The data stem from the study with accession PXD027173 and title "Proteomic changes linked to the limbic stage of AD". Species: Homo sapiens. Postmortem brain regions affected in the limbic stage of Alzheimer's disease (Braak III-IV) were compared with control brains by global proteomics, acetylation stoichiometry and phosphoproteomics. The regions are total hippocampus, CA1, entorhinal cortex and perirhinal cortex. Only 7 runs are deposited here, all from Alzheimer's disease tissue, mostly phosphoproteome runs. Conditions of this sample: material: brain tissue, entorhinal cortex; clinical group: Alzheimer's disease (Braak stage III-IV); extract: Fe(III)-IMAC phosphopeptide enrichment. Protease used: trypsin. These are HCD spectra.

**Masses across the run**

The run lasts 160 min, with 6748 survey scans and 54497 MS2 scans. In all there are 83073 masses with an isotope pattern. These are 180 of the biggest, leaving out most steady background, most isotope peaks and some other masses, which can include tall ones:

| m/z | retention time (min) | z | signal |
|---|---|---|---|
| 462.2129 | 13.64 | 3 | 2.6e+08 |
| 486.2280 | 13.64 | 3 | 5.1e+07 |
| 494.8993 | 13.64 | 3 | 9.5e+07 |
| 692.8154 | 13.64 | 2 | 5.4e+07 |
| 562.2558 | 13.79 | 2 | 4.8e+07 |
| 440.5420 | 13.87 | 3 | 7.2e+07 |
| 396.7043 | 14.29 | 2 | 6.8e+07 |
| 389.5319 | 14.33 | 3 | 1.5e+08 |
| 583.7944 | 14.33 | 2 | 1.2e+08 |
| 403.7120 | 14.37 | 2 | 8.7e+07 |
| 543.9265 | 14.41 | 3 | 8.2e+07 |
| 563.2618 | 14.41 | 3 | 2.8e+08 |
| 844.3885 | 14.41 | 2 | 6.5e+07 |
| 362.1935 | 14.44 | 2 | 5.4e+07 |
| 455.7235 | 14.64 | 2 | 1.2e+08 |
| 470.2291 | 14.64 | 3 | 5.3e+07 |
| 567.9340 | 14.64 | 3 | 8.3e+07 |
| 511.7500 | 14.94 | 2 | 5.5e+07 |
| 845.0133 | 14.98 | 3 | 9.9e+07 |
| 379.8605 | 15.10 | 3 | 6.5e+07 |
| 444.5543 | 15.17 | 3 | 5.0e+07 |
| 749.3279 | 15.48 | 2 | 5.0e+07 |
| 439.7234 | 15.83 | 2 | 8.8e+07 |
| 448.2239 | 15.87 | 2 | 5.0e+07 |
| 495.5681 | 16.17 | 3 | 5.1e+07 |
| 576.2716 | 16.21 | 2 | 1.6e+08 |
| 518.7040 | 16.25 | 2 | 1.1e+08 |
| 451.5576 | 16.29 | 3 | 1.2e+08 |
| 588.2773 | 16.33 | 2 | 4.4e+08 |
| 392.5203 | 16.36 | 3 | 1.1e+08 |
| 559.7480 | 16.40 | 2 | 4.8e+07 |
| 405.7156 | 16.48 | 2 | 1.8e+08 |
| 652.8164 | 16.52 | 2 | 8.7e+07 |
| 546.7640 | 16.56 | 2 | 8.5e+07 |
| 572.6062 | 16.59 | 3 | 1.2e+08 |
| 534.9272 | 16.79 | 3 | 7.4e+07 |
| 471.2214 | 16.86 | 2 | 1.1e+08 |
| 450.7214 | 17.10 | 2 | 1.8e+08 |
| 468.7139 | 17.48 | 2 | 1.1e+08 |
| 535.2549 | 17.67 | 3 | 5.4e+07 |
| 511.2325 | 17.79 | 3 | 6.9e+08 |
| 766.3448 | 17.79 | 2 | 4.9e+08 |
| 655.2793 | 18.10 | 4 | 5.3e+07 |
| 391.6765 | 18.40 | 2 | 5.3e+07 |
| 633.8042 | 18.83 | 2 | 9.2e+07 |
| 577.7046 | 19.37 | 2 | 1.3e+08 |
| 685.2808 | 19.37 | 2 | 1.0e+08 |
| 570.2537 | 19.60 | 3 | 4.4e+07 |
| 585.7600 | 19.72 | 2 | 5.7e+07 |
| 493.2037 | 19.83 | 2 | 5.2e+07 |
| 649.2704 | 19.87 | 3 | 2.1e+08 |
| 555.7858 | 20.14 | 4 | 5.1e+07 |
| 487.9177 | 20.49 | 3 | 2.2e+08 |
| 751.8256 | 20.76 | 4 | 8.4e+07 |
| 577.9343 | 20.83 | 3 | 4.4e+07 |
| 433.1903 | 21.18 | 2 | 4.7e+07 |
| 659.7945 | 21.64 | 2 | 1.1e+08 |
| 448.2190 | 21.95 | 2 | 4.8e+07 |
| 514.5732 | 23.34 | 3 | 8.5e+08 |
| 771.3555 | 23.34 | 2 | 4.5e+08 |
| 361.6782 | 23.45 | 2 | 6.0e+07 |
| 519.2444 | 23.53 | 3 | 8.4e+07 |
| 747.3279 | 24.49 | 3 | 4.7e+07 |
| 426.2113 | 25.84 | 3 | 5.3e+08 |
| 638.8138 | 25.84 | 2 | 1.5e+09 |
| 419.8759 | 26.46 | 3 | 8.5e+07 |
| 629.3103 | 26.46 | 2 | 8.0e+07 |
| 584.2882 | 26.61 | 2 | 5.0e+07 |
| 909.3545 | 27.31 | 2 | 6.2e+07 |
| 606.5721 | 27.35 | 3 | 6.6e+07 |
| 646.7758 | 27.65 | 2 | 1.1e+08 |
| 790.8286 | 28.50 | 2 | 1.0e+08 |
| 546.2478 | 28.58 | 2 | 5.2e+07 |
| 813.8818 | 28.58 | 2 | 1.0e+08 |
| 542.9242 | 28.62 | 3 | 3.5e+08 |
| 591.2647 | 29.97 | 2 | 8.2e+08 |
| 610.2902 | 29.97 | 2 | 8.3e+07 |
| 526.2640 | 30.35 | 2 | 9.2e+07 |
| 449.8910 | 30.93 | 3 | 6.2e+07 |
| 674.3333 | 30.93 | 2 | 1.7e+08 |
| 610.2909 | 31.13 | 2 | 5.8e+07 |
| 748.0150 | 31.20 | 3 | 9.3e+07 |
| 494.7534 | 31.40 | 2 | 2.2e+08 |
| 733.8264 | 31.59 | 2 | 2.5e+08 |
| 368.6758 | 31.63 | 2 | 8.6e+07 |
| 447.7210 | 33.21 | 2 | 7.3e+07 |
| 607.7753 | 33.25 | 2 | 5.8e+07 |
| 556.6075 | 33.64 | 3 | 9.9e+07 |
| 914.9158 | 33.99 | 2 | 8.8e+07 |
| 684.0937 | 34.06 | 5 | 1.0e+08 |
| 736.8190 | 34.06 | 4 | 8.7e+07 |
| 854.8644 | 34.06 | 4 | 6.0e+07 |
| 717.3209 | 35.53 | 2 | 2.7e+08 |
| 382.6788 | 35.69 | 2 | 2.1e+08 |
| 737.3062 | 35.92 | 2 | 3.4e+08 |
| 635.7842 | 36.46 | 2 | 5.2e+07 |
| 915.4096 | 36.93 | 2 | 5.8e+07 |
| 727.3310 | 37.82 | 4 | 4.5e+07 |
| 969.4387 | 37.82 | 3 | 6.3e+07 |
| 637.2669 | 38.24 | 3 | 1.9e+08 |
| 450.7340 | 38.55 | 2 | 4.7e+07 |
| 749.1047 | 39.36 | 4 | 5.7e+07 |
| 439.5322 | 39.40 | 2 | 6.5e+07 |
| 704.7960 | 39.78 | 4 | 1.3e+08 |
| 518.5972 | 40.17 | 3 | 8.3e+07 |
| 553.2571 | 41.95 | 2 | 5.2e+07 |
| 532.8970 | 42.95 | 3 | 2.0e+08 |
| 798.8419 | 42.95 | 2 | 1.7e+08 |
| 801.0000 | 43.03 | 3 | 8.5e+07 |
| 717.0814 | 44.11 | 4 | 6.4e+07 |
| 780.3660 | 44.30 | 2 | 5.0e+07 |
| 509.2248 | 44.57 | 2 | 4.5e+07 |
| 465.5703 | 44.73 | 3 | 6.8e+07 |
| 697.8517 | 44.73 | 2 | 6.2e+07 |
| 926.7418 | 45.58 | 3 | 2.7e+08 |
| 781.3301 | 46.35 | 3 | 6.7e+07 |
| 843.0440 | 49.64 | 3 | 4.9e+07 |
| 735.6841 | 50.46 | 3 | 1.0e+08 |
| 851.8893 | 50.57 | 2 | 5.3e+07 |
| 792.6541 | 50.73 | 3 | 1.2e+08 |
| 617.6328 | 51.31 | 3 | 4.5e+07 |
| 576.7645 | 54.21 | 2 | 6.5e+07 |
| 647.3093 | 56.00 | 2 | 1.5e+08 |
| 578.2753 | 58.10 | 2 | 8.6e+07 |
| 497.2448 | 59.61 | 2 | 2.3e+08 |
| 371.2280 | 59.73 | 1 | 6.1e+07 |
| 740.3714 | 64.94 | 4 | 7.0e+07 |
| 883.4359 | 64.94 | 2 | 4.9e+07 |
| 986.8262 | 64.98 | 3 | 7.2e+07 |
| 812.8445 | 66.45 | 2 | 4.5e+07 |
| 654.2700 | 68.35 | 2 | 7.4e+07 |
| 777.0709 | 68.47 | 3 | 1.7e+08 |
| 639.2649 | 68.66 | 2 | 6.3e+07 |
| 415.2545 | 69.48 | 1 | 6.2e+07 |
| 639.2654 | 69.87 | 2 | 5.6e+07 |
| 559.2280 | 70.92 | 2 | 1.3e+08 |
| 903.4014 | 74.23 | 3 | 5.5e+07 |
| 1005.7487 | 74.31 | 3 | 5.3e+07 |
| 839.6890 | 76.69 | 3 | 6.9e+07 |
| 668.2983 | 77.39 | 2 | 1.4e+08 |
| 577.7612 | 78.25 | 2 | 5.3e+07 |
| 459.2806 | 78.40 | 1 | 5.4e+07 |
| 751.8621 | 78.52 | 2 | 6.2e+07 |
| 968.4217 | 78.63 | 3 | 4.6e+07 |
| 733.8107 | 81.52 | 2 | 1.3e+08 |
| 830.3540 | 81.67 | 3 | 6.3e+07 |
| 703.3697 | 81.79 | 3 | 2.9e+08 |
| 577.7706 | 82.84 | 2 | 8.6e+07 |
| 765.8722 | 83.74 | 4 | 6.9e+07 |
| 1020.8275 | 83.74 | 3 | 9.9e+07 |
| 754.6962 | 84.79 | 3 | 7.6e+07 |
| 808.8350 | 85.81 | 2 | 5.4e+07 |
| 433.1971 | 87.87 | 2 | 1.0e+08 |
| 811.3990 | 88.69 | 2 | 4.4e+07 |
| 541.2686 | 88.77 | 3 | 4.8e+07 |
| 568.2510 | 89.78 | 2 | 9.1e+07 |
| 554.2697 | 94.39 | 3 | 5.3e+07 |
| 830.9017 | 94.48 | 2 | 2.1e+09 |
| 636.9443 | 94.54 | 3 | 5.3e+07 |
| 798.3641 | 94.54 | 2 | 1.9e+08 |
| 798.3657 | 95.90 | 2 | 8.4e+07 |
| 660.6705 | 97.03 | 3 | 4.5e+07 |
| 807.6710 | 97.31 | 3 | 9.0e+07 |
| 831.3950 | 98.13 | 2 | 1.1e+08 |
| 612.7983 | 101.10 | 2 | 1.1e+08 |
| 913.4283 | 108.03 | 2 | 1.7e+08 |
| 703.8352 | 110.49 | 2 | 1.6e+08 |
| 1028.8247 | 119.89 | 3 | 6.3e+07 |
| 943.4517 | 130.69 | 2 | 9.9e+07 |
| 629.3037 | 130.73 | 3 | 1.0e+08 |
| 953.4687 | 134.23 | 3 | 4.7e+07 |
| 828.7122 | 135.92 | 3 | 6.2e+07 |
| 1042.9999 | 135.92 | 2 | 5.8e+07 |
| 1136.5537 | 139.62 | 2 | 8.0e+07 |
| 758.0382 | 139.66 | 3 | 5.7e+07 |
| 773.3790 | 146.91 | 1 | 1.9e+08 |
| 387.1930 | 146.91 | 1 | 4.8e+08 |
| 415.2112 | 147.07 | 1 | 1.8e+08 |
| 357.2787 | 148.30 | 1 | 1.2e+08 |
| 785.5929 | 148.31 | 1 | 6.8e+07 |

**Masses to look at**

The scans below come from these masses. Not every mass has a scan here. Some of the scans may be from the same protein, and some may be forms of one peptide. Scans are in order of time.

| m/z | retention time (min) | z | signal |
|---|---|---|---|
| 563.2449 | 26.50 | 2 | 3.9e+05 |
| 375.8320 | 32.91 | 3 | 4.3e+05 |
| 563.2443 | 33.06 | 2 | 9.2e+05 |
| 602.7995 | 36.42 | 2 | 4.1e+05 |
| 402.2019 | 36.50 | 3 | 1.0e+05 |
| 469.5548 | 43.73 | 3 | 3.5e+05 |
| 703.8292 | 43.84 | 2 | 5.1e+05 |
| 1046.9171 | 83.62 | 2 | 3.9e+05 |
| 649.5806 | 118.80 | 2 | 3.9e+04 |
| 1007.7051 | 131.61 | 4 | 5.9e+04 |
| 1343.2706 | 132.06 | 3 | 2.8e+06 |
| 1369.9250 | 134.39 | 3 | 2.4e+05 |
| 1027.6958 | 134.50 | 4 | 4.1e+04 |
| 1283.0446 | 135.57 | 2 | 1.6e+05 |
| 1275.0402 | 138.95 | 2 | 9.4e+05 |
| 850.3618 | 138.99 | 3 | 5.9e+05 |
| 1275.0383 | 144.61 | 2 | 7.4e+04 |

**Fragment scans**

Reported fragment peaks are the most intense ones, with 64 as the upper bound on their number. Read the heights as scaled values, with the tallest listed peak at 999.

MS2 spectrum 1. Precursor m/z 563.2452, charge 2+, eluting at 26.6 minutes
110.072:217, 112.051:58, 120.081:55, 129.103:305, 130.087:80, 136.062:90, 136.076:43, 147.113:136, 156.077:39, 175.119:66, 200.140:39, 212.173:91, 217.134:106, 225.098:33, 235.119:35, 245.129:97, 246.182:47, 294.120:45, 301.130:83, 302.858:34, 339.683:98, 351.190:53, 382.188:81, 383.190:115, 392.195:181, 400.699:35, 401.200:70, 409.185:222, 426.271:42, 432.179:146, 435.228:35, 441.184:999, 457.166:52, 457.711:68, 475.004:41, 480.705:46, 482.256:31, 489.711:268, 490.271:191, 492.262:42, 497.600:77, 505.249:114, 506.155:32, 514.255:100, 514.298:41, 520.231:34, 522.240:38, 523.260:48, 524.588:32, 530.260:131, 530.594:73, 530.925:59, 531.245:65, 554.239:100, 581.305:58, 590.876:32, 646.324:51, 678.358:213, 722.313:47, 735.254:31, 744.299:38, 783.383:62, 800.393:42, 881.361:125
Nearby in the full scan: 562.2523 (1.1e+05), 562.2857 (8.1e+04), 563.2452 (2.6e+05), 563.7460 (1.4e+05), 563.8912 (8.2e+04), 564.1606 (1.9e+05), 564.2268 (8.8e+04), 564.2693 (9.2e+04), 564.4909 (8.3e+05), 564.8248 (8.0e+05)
Shortlist: {"FPHSS[+79.9663]PM[+15.9949]VK": "50%", "FPHS[+79.9663]SPM[+15.9949]VK": "50%"}
The peaks do not settle the modification site.
Peak assignments (top candidate): 110.07: imm. H, 120.08: imm. F, 129.10: y1-18, 130.09: y1-17, 147.11: y1, 217.13: a2, 225.10: int(HS), 235.12: int(PH), 245.13: b2, 246.18: y2, 382.19: b3, 392.20: y7-98^2+, 409.19: y7-64^2+, 426.27: y4-64, 432.18: y7-18^2+, 441.18: y7^2+, 457.71: y8-64^2+, 480.71: y8-18^2+, 489.71: y8^2+, 490.27: y4, 514.26: p-98^2+, 531.25: p-64^2+, 554.24: p-18^2+, 646.32: y6-98, 744.30: y6, 783.38: y7-98, 881.36: y7

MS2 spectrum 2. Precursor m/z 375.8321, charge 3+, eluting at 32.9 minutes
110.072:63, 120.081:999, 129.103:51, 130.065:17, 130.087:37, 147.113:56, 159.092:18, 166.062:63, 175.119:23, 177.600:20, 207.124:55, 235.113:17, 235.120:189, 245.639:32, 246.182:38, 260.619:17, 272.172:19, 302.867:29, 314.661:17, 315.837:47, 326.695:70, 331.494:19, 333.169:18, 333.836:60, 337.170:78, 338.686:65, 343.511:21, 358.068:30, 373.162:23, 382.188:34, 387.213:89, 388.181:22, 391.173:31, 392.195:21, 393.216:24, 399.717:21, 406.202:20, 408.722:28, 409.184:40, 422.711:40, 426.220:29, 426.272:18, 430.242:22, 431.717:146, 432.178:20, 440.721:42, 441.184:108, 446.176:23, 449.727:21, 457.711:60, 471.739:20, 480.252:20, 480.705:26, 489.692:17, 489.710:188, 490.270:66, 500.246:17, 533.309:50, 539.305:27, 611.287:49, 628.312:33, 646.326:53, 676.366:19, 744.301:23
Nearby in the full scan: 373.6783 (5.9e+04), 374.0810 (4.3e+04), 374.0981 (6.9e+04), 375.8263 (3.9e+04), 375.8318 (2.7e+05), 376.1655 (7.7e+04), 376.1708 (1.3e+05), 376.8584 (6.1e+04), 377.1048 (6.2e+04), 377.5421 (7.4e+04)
Shortlist: {"FPHSS[+79.9663]PM[+15.9949]VK": "90%", "FPHS[+79.9663]SPM[+15.9949]VK": "10%"}
The peaks do not settle the modification site.
Peak assignments (top candidate): 110.07: imm. H, 120.08: imm. F, 129.10: y1-18, 130.09: y1-17, 147.11: y1, 207.12: int(PH-28), 235.11: b4^2+, 235.12: int(PH), 245.64: y4^2+, 246.18: y2, 382.19: b3, 392.20: y7-98^2+, 393.22: y3, 409.18: y7-64^2+, 426.27: y4-64, 432.18: y7-18^2+, 440.72: y8-98^2+, 441.18: y7^2+, 457.71: y8-64^2+, 480.71: y8-18^2+, 489.71: y8^2+, 490.27: y4, 646.33: y6-98, 744.30: y6

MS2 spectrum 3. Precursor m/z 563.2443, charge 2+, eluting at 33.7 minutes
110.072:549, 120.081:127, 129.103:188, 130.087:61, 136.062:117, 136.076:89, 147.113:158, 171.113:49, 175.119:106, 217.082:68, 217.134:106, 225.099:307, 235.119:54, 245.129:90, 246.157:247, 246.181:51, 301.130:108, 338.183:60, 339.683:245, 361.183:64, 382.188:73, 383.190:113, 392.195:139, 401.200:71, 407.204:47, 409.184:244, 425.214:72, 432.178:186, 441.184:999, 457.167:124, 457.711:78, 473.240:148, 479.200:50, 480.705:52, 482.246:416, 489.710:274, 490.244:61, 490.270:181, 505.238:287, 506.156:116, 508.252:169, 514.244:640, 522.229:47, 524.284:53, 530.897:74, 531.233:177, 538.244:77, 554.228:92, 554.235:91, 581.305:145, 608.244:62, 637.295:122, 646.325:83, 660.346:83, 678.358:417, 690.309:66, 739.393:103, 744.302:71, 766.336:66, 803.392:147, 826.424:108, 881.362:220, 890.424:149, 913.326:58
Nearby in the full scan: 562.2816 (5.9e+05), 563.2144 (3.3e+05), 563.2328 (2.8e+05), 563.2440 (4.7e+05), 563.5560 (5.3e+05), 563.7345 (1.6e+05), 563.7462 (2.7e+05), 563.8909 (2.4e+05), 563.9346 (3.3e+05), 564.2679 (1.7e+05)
The same neutral mass as scan 2, in a different charge state. Shared peaks include that scan's b3, y1, y2, y4, y6, y7^2+ and y8^2+.
Shortlist: {"FPHSS[+79.9663]PM[+15.9949]VK": "65%", "FPHS[+79.9663]SPM[+15.9949]VK": "35%"}
The peaks do not settle the modification site.
Peak assignments (top candidate): 110.07: imm. H, 120.08: imm. F, 129.10: y1-18, 130.09: y1-17, 147.11: y1, 217.13: a2, 245.13: b2, 246.18: y2, 382.19: b3, 392.20: y7-98^2+, 409.18: y7-64^2+, 432.18: y7-18^2+, 441.18: y7^2+, 457.71: y8-64^2+, 473.24: y4-17, 480.71: y8-18^2+, 489.71: y8^2+, 490.27: y4, 538.24: b5-98, 554.24: p-18^2+, 646.33: y6-98, 744.30: y6, 881.36: y7

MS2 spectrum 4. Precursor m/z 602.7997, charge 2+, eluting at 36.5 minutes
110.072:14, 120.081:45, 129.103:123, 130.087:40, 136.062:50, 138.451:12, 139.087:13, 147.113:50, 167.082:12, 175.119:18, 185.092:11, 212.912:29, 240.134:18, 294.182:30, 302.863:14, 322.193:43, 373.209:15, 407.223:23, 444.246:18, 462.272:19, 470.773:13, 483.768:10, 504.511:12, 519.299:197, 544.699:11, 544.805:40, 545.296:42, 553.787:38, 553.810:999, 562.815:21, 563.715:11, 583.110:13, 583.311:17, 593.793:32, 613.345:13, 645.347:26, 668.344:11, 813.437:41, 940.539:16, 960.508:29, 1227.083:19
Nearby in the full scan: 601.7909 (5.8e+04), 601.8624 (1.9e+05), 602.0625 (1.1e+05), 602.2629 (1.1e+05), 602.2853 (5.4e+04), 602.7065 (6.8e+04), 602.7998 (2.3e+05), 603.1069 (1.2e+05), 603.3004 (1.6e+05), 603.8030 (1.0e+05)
Shortlist: {"S[+79.9663]PPRPQPAFK": "99%"}
Peak assignments: 120.08: imm. F, 129.10: y1-18, 130.09: y1-17, 147.11: y1, 167.08: b2-98, 294.18: y2, 407.22: b8-98^2+, 462.27: y4, 470.77: y8^2+, 519.30: y9^2+, 553.81: p-98^2+, 593.79: p-18^2+, 645.35: b6-98, 813.44: b8-98, 940.54: y8, 960.51: b9-98

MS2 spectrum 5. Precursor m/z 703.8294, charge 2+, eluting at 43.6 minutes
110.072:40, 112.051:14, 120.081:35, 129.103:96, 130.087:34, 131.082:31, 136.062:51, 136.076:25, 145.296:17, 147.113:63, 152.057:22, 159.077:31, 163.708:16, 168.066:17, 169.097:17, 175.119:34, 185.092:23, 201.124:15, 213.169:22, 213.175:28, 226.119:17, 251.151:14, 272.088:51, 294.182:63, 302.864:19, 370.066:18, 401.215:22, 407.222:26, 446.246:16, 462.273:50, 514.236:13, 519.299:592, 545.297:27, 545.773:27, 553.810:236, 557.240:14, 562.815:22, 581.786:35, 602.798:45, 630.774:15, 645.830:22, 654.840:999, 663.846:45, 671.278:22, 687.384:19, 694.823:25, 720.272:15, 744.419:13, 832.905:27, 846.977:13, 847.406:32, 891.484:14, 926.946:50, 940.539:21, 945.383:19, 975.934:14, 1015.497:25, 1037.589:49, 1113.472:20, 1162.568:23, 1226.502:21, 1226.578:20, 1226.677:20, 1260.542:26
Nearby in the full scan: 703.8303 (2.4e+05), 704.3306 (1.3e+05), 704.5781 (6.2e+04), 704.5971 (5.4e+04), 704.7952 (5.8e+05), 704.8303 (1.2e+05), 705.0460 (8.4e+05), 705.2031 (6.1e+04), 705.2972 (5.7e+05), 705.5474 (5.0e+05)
Compared with scan 4, the neutral mass is about 202.06 Da heavier. The peaks in common include scan 4's y1, y2, y4, y8 and y9^2+.
Shortlist: {"SDS[+79.9663]PPRPQPAFK": "99%"}
Peak assignments: 120.08: imm. F, 129.10: y1-18, 130.09: y1-17, 147.11: y1, 169.10: int(PA), 226.12: int(PQ), 272.09: b3-98, 294.18: y2, 370.07: b3, 462.27: y4, 519.30: y9^2+, 553.81: y10-98^2+, 557.24: b10^2+, 581.79: b11-98^2+, 602.80: y10^2+, 630.77: b11^2+, 654.84: p-98^2+, 687.38: y6, 694.82: p-18^2+, 720.27: b6, 847.41: b8-98, 940.54: y8, 945.38: b8, 1015.50: b10-98, 1037.59: y9, 1113.47: b10, 1162.57: b11-98, 1260.54: b11

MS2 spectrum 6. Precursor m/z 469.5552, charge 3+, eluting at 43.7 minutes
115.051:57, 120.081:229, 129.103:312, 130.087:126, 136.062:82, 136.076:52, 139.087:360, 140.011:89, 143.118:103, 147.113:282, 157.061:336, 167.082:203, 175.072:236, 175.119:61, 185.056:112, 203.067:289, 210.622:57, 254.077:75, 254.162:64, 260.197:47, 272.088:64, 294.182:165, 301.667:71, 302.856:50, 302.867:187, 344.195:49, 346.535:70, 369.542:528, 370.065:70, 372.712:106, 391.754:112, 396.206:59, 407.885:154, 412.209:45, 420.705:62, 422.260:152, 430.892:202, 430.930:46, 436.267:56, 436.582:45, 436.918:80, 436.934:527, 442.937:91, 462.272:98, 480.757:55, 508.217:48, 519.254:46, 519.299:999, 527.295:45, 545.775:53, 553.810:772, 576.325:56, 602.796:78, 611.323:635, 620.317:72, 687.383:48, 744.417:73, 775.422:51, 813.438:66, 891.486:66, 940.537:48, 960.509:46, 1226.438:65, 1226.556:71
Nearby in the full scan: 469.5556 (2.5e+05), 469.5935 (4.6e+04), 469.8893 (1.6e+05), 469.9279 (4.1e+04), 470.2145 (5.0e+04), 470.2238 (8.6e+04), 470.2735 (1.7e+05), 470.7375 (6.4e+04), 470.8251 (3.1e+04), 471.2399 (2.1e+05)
Same neutral mass as scan 5, in a different charge state and at about the same time. The peaks in common include scan 5's b3, y1, y2, y4, y6, y8, y9^2+ and y10^2+.
Shortlist: {"SDS[+79.9663]PPRPQPAFK": "99%"}
Peak assignments: 120.08: imm. F, 129.10: y1-18, 130.09: y1-17, 147.11: y1, 175.07: a2, 185.06: b2-18, 203.07: b2, 254.16: int(PR), 272.09: b3-98, 294.18: y2, 344.20: y6^2+, 346.54: y9^3+, 370.07: b3, 462.27: y4, 519.30: y9^2+, 553.81: y10-98^2+, 576.33: int(PPRPQ), 602.80: y10^2+, 611.32: y11-98^2+, 687.38: y6, 940.54: y8

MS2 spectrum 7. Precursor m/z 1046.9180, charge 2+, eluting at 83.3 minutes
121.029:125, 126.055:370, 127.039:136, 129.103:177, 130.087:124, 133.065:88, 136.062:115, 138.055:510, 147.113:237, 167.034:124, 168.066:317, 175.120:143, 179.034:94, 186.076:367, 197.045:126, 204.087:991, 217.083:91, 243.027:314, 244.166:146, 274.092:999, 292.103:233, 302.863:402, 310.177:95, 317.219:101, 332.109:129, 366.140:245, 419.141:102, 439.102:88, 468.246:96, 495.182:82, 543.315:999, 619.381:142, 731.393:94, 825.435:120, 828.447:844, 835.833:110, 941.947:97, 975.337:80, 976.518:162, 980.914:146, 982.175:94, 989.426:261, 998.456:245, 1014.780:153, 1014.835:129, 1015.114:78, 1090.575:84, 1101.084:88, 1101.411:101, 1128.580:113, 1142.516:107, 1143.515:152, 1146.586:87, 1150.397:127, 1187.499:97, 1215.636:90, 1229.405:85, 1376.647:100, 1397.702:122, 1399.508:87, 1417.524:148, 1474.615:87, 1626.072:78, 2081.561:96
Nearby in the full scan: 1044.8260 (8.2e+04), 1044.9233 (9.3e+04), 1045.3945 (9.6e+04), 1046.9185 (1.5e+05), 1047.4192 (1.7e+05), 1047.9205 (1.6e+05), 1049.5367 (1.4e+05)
Shortlist: {"DSESSNDDTS[+79.9663]FPSTPEGIK": "80%", "DSESSNDDT[+79.9663]SFPSTPEGIK": "5%", "something unlisted": "15%"}
The peaks do not settle the modification site.
Peak assignments (top candidate): 129.10: y1-18, 130.09: y1-17, 147.11: y1, 317.22: y3, 332.11: b3, 419.14: b4, 543.32: y5, 731.39: y7, 828.45: y8, 1142.52: y10

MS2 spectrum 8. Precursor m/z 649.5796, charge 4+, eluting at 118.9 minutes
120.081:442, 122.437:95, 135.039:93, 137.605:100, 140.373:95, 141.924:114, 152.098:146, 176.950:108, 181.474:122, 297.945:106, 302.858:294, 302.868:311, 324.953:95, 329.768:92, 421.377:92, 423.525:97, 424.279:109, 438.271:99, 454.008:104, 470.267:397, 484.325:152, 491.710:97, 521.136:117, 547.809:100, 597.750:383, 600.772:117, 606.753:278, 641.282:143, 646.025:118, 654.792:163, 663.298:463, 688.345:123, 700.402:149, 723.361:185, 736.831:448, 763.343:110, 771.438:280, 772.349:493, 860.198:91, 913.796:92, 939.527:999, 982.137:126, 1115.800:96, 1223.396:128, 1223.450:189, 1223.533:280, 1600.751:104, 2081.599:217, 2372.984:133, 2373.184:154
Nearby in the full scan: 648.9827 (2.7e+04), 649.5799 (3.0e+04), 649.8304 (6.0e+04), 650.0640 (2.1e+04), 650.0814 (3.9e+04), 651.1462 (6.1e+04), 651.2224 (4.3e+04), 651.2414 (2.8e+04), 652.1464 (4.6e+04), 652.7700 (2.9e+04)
Shortlist: {"RRGSSGS[+79.9663]VDETLFALPAASEPVIR": "30%", "RRGS[+79.9663]SGSVDETLFALPAASEPVIR": "30%", "RRGSS[+79.9663]GSVDETLFALPAASEPVIR": "25%", "something unlisted": "15%"}
The peaks do not settle the modification site.
Peak assignments (top candidate): 120.08: imm. F, 470.27: y9^2+, 484.33: y4, 491.71: b9^2+, 597.75: b11-18^2+, 606.75: b11^2+, 663.30: b12^2+, 700.40: y6, 723.36: b14-98^2+, 736.83: b13^2+, 763.34: b14-18^2+, 771.44: y7, 772.35: b14^2+, 939.53: y9

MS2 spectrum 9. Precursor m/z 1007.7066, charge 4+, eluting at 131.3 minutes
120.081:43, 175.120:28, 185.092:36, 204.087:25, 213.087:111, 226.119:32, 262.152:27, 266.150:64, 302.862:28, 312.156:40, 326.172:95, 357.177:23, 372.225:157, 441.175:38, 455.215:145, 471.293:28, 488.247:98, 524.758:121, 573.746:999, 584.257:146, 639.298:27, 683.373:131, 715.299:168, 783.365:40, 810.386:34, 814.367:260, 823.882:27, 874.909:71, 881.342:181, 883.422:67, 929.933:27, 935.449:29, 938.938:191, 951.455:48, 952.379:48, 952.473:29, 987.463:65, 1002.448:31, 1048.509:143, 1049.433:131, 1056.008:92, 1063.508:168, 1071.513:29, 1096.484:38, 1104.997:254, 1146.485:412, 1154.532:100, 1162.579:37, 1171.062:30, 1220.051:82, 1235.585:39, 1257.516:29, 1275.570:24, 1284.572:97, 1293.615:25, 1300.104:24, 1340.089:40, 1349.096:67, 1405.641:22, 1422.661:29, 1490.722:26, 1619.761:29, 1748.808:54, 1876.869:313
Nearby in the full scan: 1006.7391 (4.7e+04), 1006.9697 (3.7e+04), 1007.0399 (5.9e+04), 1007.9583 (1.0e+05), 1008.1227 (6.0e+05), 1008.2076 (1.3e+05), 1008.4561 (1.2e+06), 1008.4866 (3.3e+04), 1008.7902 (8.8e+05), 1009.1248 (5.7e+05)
Shortlist: {"VEQPVPDHSELVEDSSPDSEPVDLFSDDS[+79.9663]IPDVPQK": "35%", "VEQPVPDHSELVEDSSPDSEPVDLFS[+79.9663]DDSIPDVPQK": "15%", "VEQPVPDHSELVEDSSPDS[+79.9663]EPVDLFSDDSIPDVPQK": "10%", "something unlisted": "40%"}
The peaks do not settle the modification site.
Peak assignments (top candidate): 120.08: imm. F, 357.18: b3, 372.23: y3, 471.29: y4, 683.37: y6, 874.91: b16^2+, 1748.81: b16

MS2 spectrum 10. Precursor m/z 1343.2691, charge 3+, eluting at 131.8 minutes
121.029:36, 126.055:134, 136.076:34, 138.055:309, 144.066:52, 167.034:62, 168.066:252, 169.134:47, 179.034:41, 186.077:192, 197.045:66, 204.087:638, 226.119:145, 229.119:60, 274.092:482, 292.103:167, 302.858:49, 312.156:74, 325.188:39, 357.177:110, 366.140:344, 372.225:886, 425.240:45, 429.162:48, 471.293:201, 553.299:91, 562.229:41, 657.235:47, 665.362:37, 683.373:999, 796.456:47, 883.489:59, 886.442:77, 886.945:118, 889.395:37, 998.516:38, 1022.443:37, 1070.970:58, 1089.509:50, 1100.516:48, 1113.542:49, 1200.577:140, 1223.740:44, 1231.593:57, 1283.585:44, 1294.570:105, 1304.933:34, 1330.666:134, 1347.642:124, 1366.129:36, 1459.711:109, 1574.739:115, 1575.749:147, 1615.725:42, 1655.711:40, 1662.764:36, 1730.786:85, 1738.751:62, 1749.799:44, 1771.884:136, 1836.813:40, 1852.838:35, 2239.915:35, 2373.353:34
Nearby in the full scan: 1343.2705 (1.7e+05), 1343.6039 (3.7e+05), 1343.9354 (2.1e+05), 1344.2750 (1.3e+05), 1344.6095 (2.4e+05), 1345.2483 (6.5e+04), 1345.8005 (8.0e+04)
Shortlist: {"VEQPVPDHSELVEDSS[+79.9663]PDSEPVDLFSDDSIPDVPQK": "75%", "VEQPVPDHSELVEDS[+79.9663]SPDSEPVDLFSDDSIPDVPQK": "15%"}
The peaks do not settle the modification site.
Peak assignments (top candidate): 226.12: int(QP), 229.12: b2, 312.16: int(VPD), 325.19: int(QPV), 357.18: b3, 372.23: y3, 425.24: int(PVDL), 429.16: int(PDSE), 471.29: y4, 553.30: b5, 665.36: y6-18, 683.37: y6, 796.46: y7, 883.49: y8, 886.44: y16^2+, 886.95: y16^2+ M+1, 998.52: y9, 1100.52: y20^2+, 1113.54: y10, 1200.58: y11, 1231.59: b11, 1330.67: b12, 1347.64: y12, 1459.71: b13, 1574.74: b14, 1575.75: y14, 1730.79: b16-98, 1771.88: y16

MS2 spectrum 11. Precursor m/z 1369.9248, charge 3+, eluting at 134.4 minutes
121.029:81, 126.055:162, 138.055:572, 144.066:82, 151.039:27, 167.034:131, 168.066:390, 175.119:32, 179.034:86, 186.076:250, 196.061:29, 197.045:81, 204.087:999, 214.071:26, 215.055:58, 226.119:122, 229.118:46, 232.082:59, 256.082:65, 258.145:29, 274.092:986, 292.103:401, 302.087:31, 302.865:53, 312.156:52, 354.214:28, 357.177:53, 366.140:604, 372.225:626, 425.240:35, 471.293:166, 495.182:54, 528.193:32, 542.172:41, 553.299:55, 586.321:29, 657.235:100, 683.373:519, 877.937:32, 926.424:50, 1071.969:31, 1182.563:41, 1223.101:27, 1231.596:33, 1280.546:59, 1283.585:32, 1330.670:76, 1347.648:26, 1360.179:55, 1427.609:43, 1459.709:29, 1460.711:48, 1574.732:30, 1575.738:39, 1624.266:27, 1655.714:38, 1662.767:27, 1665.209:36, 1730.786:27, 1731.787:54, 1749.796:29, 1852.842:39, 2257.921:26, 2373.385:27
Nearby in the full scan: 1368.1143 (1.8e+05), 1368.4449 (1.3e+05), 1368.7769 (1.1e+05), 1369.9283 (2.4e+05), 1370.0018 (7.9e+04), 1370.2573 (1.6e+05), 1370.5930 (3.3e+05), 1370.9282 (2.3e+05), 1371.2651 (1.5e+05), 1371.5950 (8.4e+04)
Shortlist: {"VEQPVPDHSELVEDSS[+79.9663]PDSEPVDLFSDDS[+79.9663]IPDVPQK": "40%", "VEQPVPDHSELVEDSS[+79.9663]PDSEPVDLFS[+79.9663]DDSIPDVPQK": "15%", "VEQPVPDHSELVEDS[+79.9663]SPDSEPVDLFSDDS[+79.9663]IPDVPQK": "10%", "VEQPVPDHSELVEDSSPDS[+79.9663]EPVDLFSDDS[+79.9663]IPDVPQK": "10%", "something unlisted": "25%"}
The peaks do not settle the modification site.
Peak assignments (top candidate): 229.12: b2, 258.15: y2-17, 312.16: int(VPD), 354.21: y3-18, 357.18: b3, 372.23: y3, 425.24: int(PVDL), 471.29: y4, 553.30: b5, 586.32: y5, 683.37: y6, 926.42: y16^2+, 1182.56: y11-98, 1231.60: b11, 1280.55: y11, 1330.67: b12, 1427.61: y12, 1459.71: b13, 1460.71: b13 M+1, 1574.73: b14, 1575.74: b14 M+1, 1655.71: y14, 1730.79: b16-98, 1731.79: b16-98 M+1

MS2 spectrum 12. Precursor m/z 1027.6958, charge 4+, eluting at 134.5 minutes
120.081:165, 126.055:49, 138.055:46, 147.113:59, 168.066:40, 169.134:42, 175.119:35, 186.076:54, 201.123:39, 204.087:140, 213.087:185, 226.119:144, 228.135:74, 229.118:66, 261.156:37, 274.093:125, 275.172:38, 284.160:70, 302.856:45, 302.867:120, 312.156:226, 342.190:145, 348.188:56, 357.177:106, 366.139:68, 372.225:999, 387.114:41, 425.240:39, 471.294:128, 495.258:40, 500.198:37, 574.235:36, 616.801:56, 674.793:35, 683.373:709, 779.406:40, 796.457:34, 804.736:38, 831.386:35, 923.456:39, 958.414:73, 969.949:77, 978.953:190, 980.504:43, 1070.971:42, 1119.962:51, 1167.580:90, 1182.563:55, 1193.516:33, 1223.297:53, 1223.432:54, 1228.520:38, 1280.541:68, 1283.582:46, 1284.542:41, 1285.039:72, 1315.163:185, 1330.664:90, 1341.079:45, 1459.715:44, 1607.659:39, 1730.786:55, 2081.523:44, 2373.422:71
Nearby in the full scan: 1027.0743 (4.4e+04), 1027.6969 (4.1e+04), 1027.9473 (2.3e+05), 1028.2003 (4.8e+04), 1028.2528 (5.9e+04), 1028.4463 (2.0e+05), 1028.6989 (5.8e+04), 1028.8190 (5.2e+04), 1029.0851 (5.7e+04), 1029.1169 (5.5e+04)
Shortlist: {"VEQPVPDHSELVEDSS[+79.9663]PDSEPVDLFSDDS[+79.9663]IPDVPQK": "65%", "VEQPVPDHSELVEDSSPDS[+79.9663]EPVDLFSDDS[+79.9663]IPDVPQK": "15%", "VEQPVPDHSELVEDS[+79.9663]SPDSEPVDLFSDDS[+79.9663]IPDVPQK": "5%", "something unlisted": "15%"}
The peaks do not settle the modification site.
Peak assignments (top candidate): 120.08: imm. F, 147.11: y1, 201.12: a2, 213.09: int(PD), 226.12: int(QP), 229.12: b2, 275.17: y2, 312.16: int(VPD), 342.19: y6^2+, 357.18: b3, 372.23: y3, 425.24: int(PVDL), 471.29: y4, 683.37: y6, 796.46: y7, 831.39: b15^2+, 980.50: y9-98, 1119.96: b20-18^2+, 1182.56: y11-98, 1193.52: y10, 1280.54: y11, 1284.54: b23^2+, 1285.04: b23^2+ M+1, 1330.66: b12, 1341.08: b24^2+, 1459.72: b13, 1607.66: b29-98^2+, 1730.79: b16-98

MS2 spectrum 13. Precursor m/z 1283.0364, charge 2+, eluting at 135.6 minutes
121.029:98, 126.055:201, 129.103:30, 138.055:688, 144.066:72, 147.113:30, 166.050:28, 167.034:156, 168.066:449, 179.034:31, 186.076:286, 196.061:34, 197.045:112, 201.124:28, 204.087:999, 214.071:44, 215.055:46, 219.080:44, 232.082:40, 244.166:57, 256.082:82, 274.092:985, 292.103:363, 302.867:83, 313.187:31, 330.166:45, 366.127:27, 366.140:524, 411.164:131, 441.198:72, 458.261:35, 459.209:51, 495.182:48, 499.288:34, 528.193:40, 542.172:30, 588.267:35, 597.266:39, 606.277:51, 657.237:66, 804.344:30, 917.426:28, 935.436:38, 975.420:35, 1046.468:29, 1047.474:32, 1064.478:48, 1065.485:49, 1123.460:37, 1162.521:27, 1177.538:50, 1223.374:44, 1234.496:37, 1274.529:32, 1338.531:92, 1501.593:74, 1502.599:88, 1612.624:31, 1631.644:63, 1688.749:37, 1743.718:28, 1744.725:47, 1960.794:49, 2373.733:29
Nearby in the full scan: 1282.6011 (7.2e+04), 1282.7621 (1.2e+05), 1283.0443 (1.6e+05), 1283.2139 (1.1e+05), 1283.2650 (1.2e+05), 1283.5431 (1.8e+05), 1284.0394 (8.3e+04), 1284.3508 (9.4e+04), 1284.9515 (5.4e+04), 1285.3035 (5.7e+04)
Shortlist: {"DLTEFSELEYSEM[+15.9949]GSSFSVS[+79.9663]PK": "90%"}
Peak assignments: 129.10: y1-18, 147.11: y1, 201.12: a2, 244.17: y2, 313.19: y3-98, 330.17: b3, 411.16: y3, 441.20: b4-18, 459.21: b4, 499.29: y5-98, 588.27: b5-18, 597.27: y5, 606.28: b5, 804.34: b7-18, 917.43: b8-18, 935.44: b8, 975.42: y9, 1046.47: b9-18, 1047.47: b9-18 M+1, 1064.48: b9, 1065.49: b9 M+1, 1274.53: p-17^2+, 1338.53: y12, 1501.59: y13, 1502.60: y13 M+1, 1612.62: y14-18, 1743.72: y15, 1744.73: y15 M+1

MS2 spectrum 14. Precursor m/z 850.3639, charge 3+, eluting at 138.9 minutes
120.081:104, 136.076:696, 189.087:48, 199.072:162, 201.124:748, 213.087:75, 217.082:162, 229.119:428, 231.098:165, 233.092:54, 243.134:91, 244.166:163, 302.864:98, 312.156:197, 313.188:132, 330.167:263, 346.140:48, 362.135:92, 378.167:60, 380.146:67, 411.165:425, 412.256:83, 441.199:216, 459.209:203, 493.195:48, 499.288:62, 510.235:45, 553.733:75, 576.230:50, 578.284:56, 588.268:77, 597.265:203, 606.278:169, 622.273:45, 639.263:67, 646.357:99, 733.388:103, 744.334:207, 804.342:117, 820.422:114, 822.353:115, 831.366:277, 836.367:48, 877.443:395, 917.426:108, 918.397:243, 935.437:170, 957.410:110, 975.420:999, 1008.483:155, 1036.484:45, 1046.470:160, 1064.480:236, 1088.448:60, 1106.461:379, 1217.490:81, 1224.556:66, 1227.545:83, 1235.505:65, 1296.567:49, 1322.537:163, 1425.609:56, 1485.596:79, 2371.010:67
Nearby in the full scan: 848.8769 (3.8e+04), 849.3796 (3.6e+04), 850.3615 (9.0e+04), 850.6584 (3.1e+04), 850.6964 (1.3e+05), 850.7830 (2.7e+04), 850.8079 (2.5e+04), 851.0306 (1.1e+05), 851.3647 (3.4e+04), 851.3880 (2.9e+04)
Against scan 13, this peptide measures about 15.99 Da lighter. The peaks in common include scan 13's b4, b5, b8, b9, y2, y3, y5 and y9. Shifted by that mass: that scan's y12 to 1322.54, y13 to 1485.60.
Shortlist: {"DLTEFSELEYSEMGSSFSVS[+79.9663]PK": "99%"}
Peak assignments: 120.08: imm. F, 136.08: imm. Y, 189.09: int(SE-28), 199.07: int(SE-18), 201.12: a2, 213.09: int(TE-18), 217.08: int(SE), 229.12: b2, 231.10: int(TE), 243.13: int(EL), 244.17: y2, 312.16: b3-18, 313.19: y3-98, 330.17: b3, 362.14: int(EYS-18), 378.17: int(TEF), 380.15: int(EYS), 411.17: y3, 412.26: y4-98, 441.20: b4-18, 459.21: b4, 493.20: int(EFSE), 499.29: y5-98, 510.24: y4, 553.73: y10^2+, 578.28: a5, 588.27: b5-18, 597.27: y5, 606.28: b5, 646.36: y6-98, 733.39: y7-98, 744.33: y6, 804.34: b7-18, 820.42: y8-98, 822.35: b7, 831.37: y7, 877.44: y9-98, 917.43: b8-18, 918.40: y8, 935.44: b8, 957.41: y9-18, 975.42: y9, 1008.48: y10-98, 1036.48: a9, 1046.47: b9-18, 1064.48: b9, 1088.45: y10-18, 1106.46: y10, 1217.49: y11-18, 1224.56: y12-98, 1227.55: b10, 1235.51: y11, 1296.57: b11-18, 1322.54: y12, 1425.61: b12-18, 1485.60: y13

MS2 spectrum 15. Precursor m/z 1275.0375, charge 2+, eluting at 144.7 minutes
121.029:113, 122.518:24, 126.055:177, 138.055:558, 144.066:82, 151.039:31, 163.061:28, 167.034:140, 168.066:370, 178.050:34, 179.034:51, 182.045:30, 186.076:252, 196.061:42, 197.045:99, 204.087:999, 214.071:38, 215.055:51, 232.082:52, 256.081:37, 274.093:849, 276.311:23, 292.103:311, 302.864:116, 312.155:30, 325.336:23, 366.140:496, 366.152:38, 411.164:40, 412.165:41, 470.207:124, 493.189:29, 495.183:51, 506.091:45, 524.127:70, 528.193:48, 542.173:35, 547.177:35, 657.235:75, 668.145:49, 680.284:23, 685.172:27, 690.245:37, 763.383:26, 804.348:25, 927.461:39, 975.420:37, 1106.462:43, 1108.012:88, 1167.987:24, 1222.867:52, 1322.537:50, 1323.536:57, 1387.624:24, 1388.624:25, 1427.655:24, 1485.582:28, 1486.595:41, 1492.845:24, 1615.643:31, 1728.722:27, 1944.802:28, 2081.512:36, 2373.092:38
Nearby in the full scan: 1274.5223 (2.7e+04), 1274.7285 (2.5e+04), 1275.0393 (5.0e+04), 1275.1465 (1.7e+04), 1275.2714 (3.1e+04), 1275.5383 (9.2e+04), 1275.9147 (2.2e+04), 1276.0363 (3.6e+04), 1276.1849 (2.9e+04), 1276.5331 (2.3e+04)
The same neutral mass as scan 14, in a different charge state, but 6 min later. Shared peaks include that scan's y3, y9, y10 and y12.
Shortlist: {"DLTEFSELEYSEMGSSFSVS[+79.9663]PK": "60%", "something unlisted": "40%"}
Peak assignments: 312.16: b3-18, 411.16: y3, 804.35: b7-18, 975.42: y9, 1106.46: y10, 1322.54: y12, 1323.54: y12 M+1, 1387.62: y13-98, 1388.62: y13-98 M+1

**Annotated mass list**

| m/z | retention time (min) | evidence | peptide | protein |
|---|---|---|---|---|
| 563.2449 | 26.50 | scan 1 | FPHSS[+79.9663]PM[+15.9949]VK (site uncertain) | DGKB |
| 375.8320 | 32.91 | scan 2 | FPHSS[+79.9663]PM[+15.9949]VK (site uncertain) | DGKB |
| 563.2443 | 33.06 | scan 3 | FPHSS[+79.9663]PM[+15.9949]VK (site uncertain) | DGKB |
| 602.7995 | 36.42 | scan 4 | S[+79.9663]PPRPQPAFK | RTN4 |
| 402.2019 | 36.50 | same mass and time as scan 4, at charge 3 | S[+79.9663]PPRPQPAFK | RTN4 |
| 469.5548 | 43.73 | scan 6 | SDS[+79.9663]PPRPQPAFK | RTN4 |
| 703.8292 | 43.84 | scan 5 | SDS[+79.9663]PPRPQPAFK | RTN4 |
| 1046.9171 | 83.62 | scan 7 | DSESSNDDTS[+79.9663]FPSTPEGIK (site uncertain) | RTN4 |
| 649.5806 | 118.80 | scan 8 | RRGSSGS[+79.9663]VDETLFALPAASEPVIR (site uncertain) | RTN4 |
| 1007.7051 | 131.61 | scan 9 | VEQPVPDHSELVEDSSPDSEPVDLFSDDS[+79.9663]IPDVPQK (only a guess) | RTN4, if the peptide is right |
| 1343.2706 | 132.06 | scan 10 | VEQPVPDHSELVEDSS[+79.9663]PDSEPVDLFSDDSIPDVPQK (site uncertain) | RTN4 |
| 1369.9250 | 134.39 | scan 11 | VEQPVPDHSELVEDSS[+79.9663]PDSEPVDLFSDDS[+79.9663]IPDVPQK (only a guess) | RTN4, if the peptide is right |
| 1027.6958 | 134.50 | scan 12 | VEQPVPDHSELVEDSS[+79.9663]PDSEPVDLFSDDS[+79.9663]IPDVPQK (site uncertain) | RTN4 |
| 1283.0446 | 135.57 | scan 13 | DLTEFSELEYSEM[+15.9949]GSSFSVS[+79.9663]PK | RTN4 |
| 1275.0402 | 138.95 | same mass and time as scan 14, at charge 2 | DLTEFSELEYSEMGSSFSVS[+79.9663]PK | RTN4 |
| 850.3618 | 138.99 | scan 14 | DLTEFSELEYSEMGSSFSVS[+79.9663]PK | RTN4 |
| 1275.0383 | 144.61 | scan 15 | DLTEFSELEYSEMGSSFSVS[+79.9663]PK (uncertain) | RTN4, if the peptide is right |

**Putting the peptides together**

- Scans 4, 5, 6, 7, 8, 10, 12, 13 and 14: 6 peptides of Reticulon-4 (RTN4, Q9NQC3). These scans cover residues 13-24, 178-201, 288-309, 437-455 and 724-759 of its 1192 residues. Scans 9, 11 and 15 may belong here too.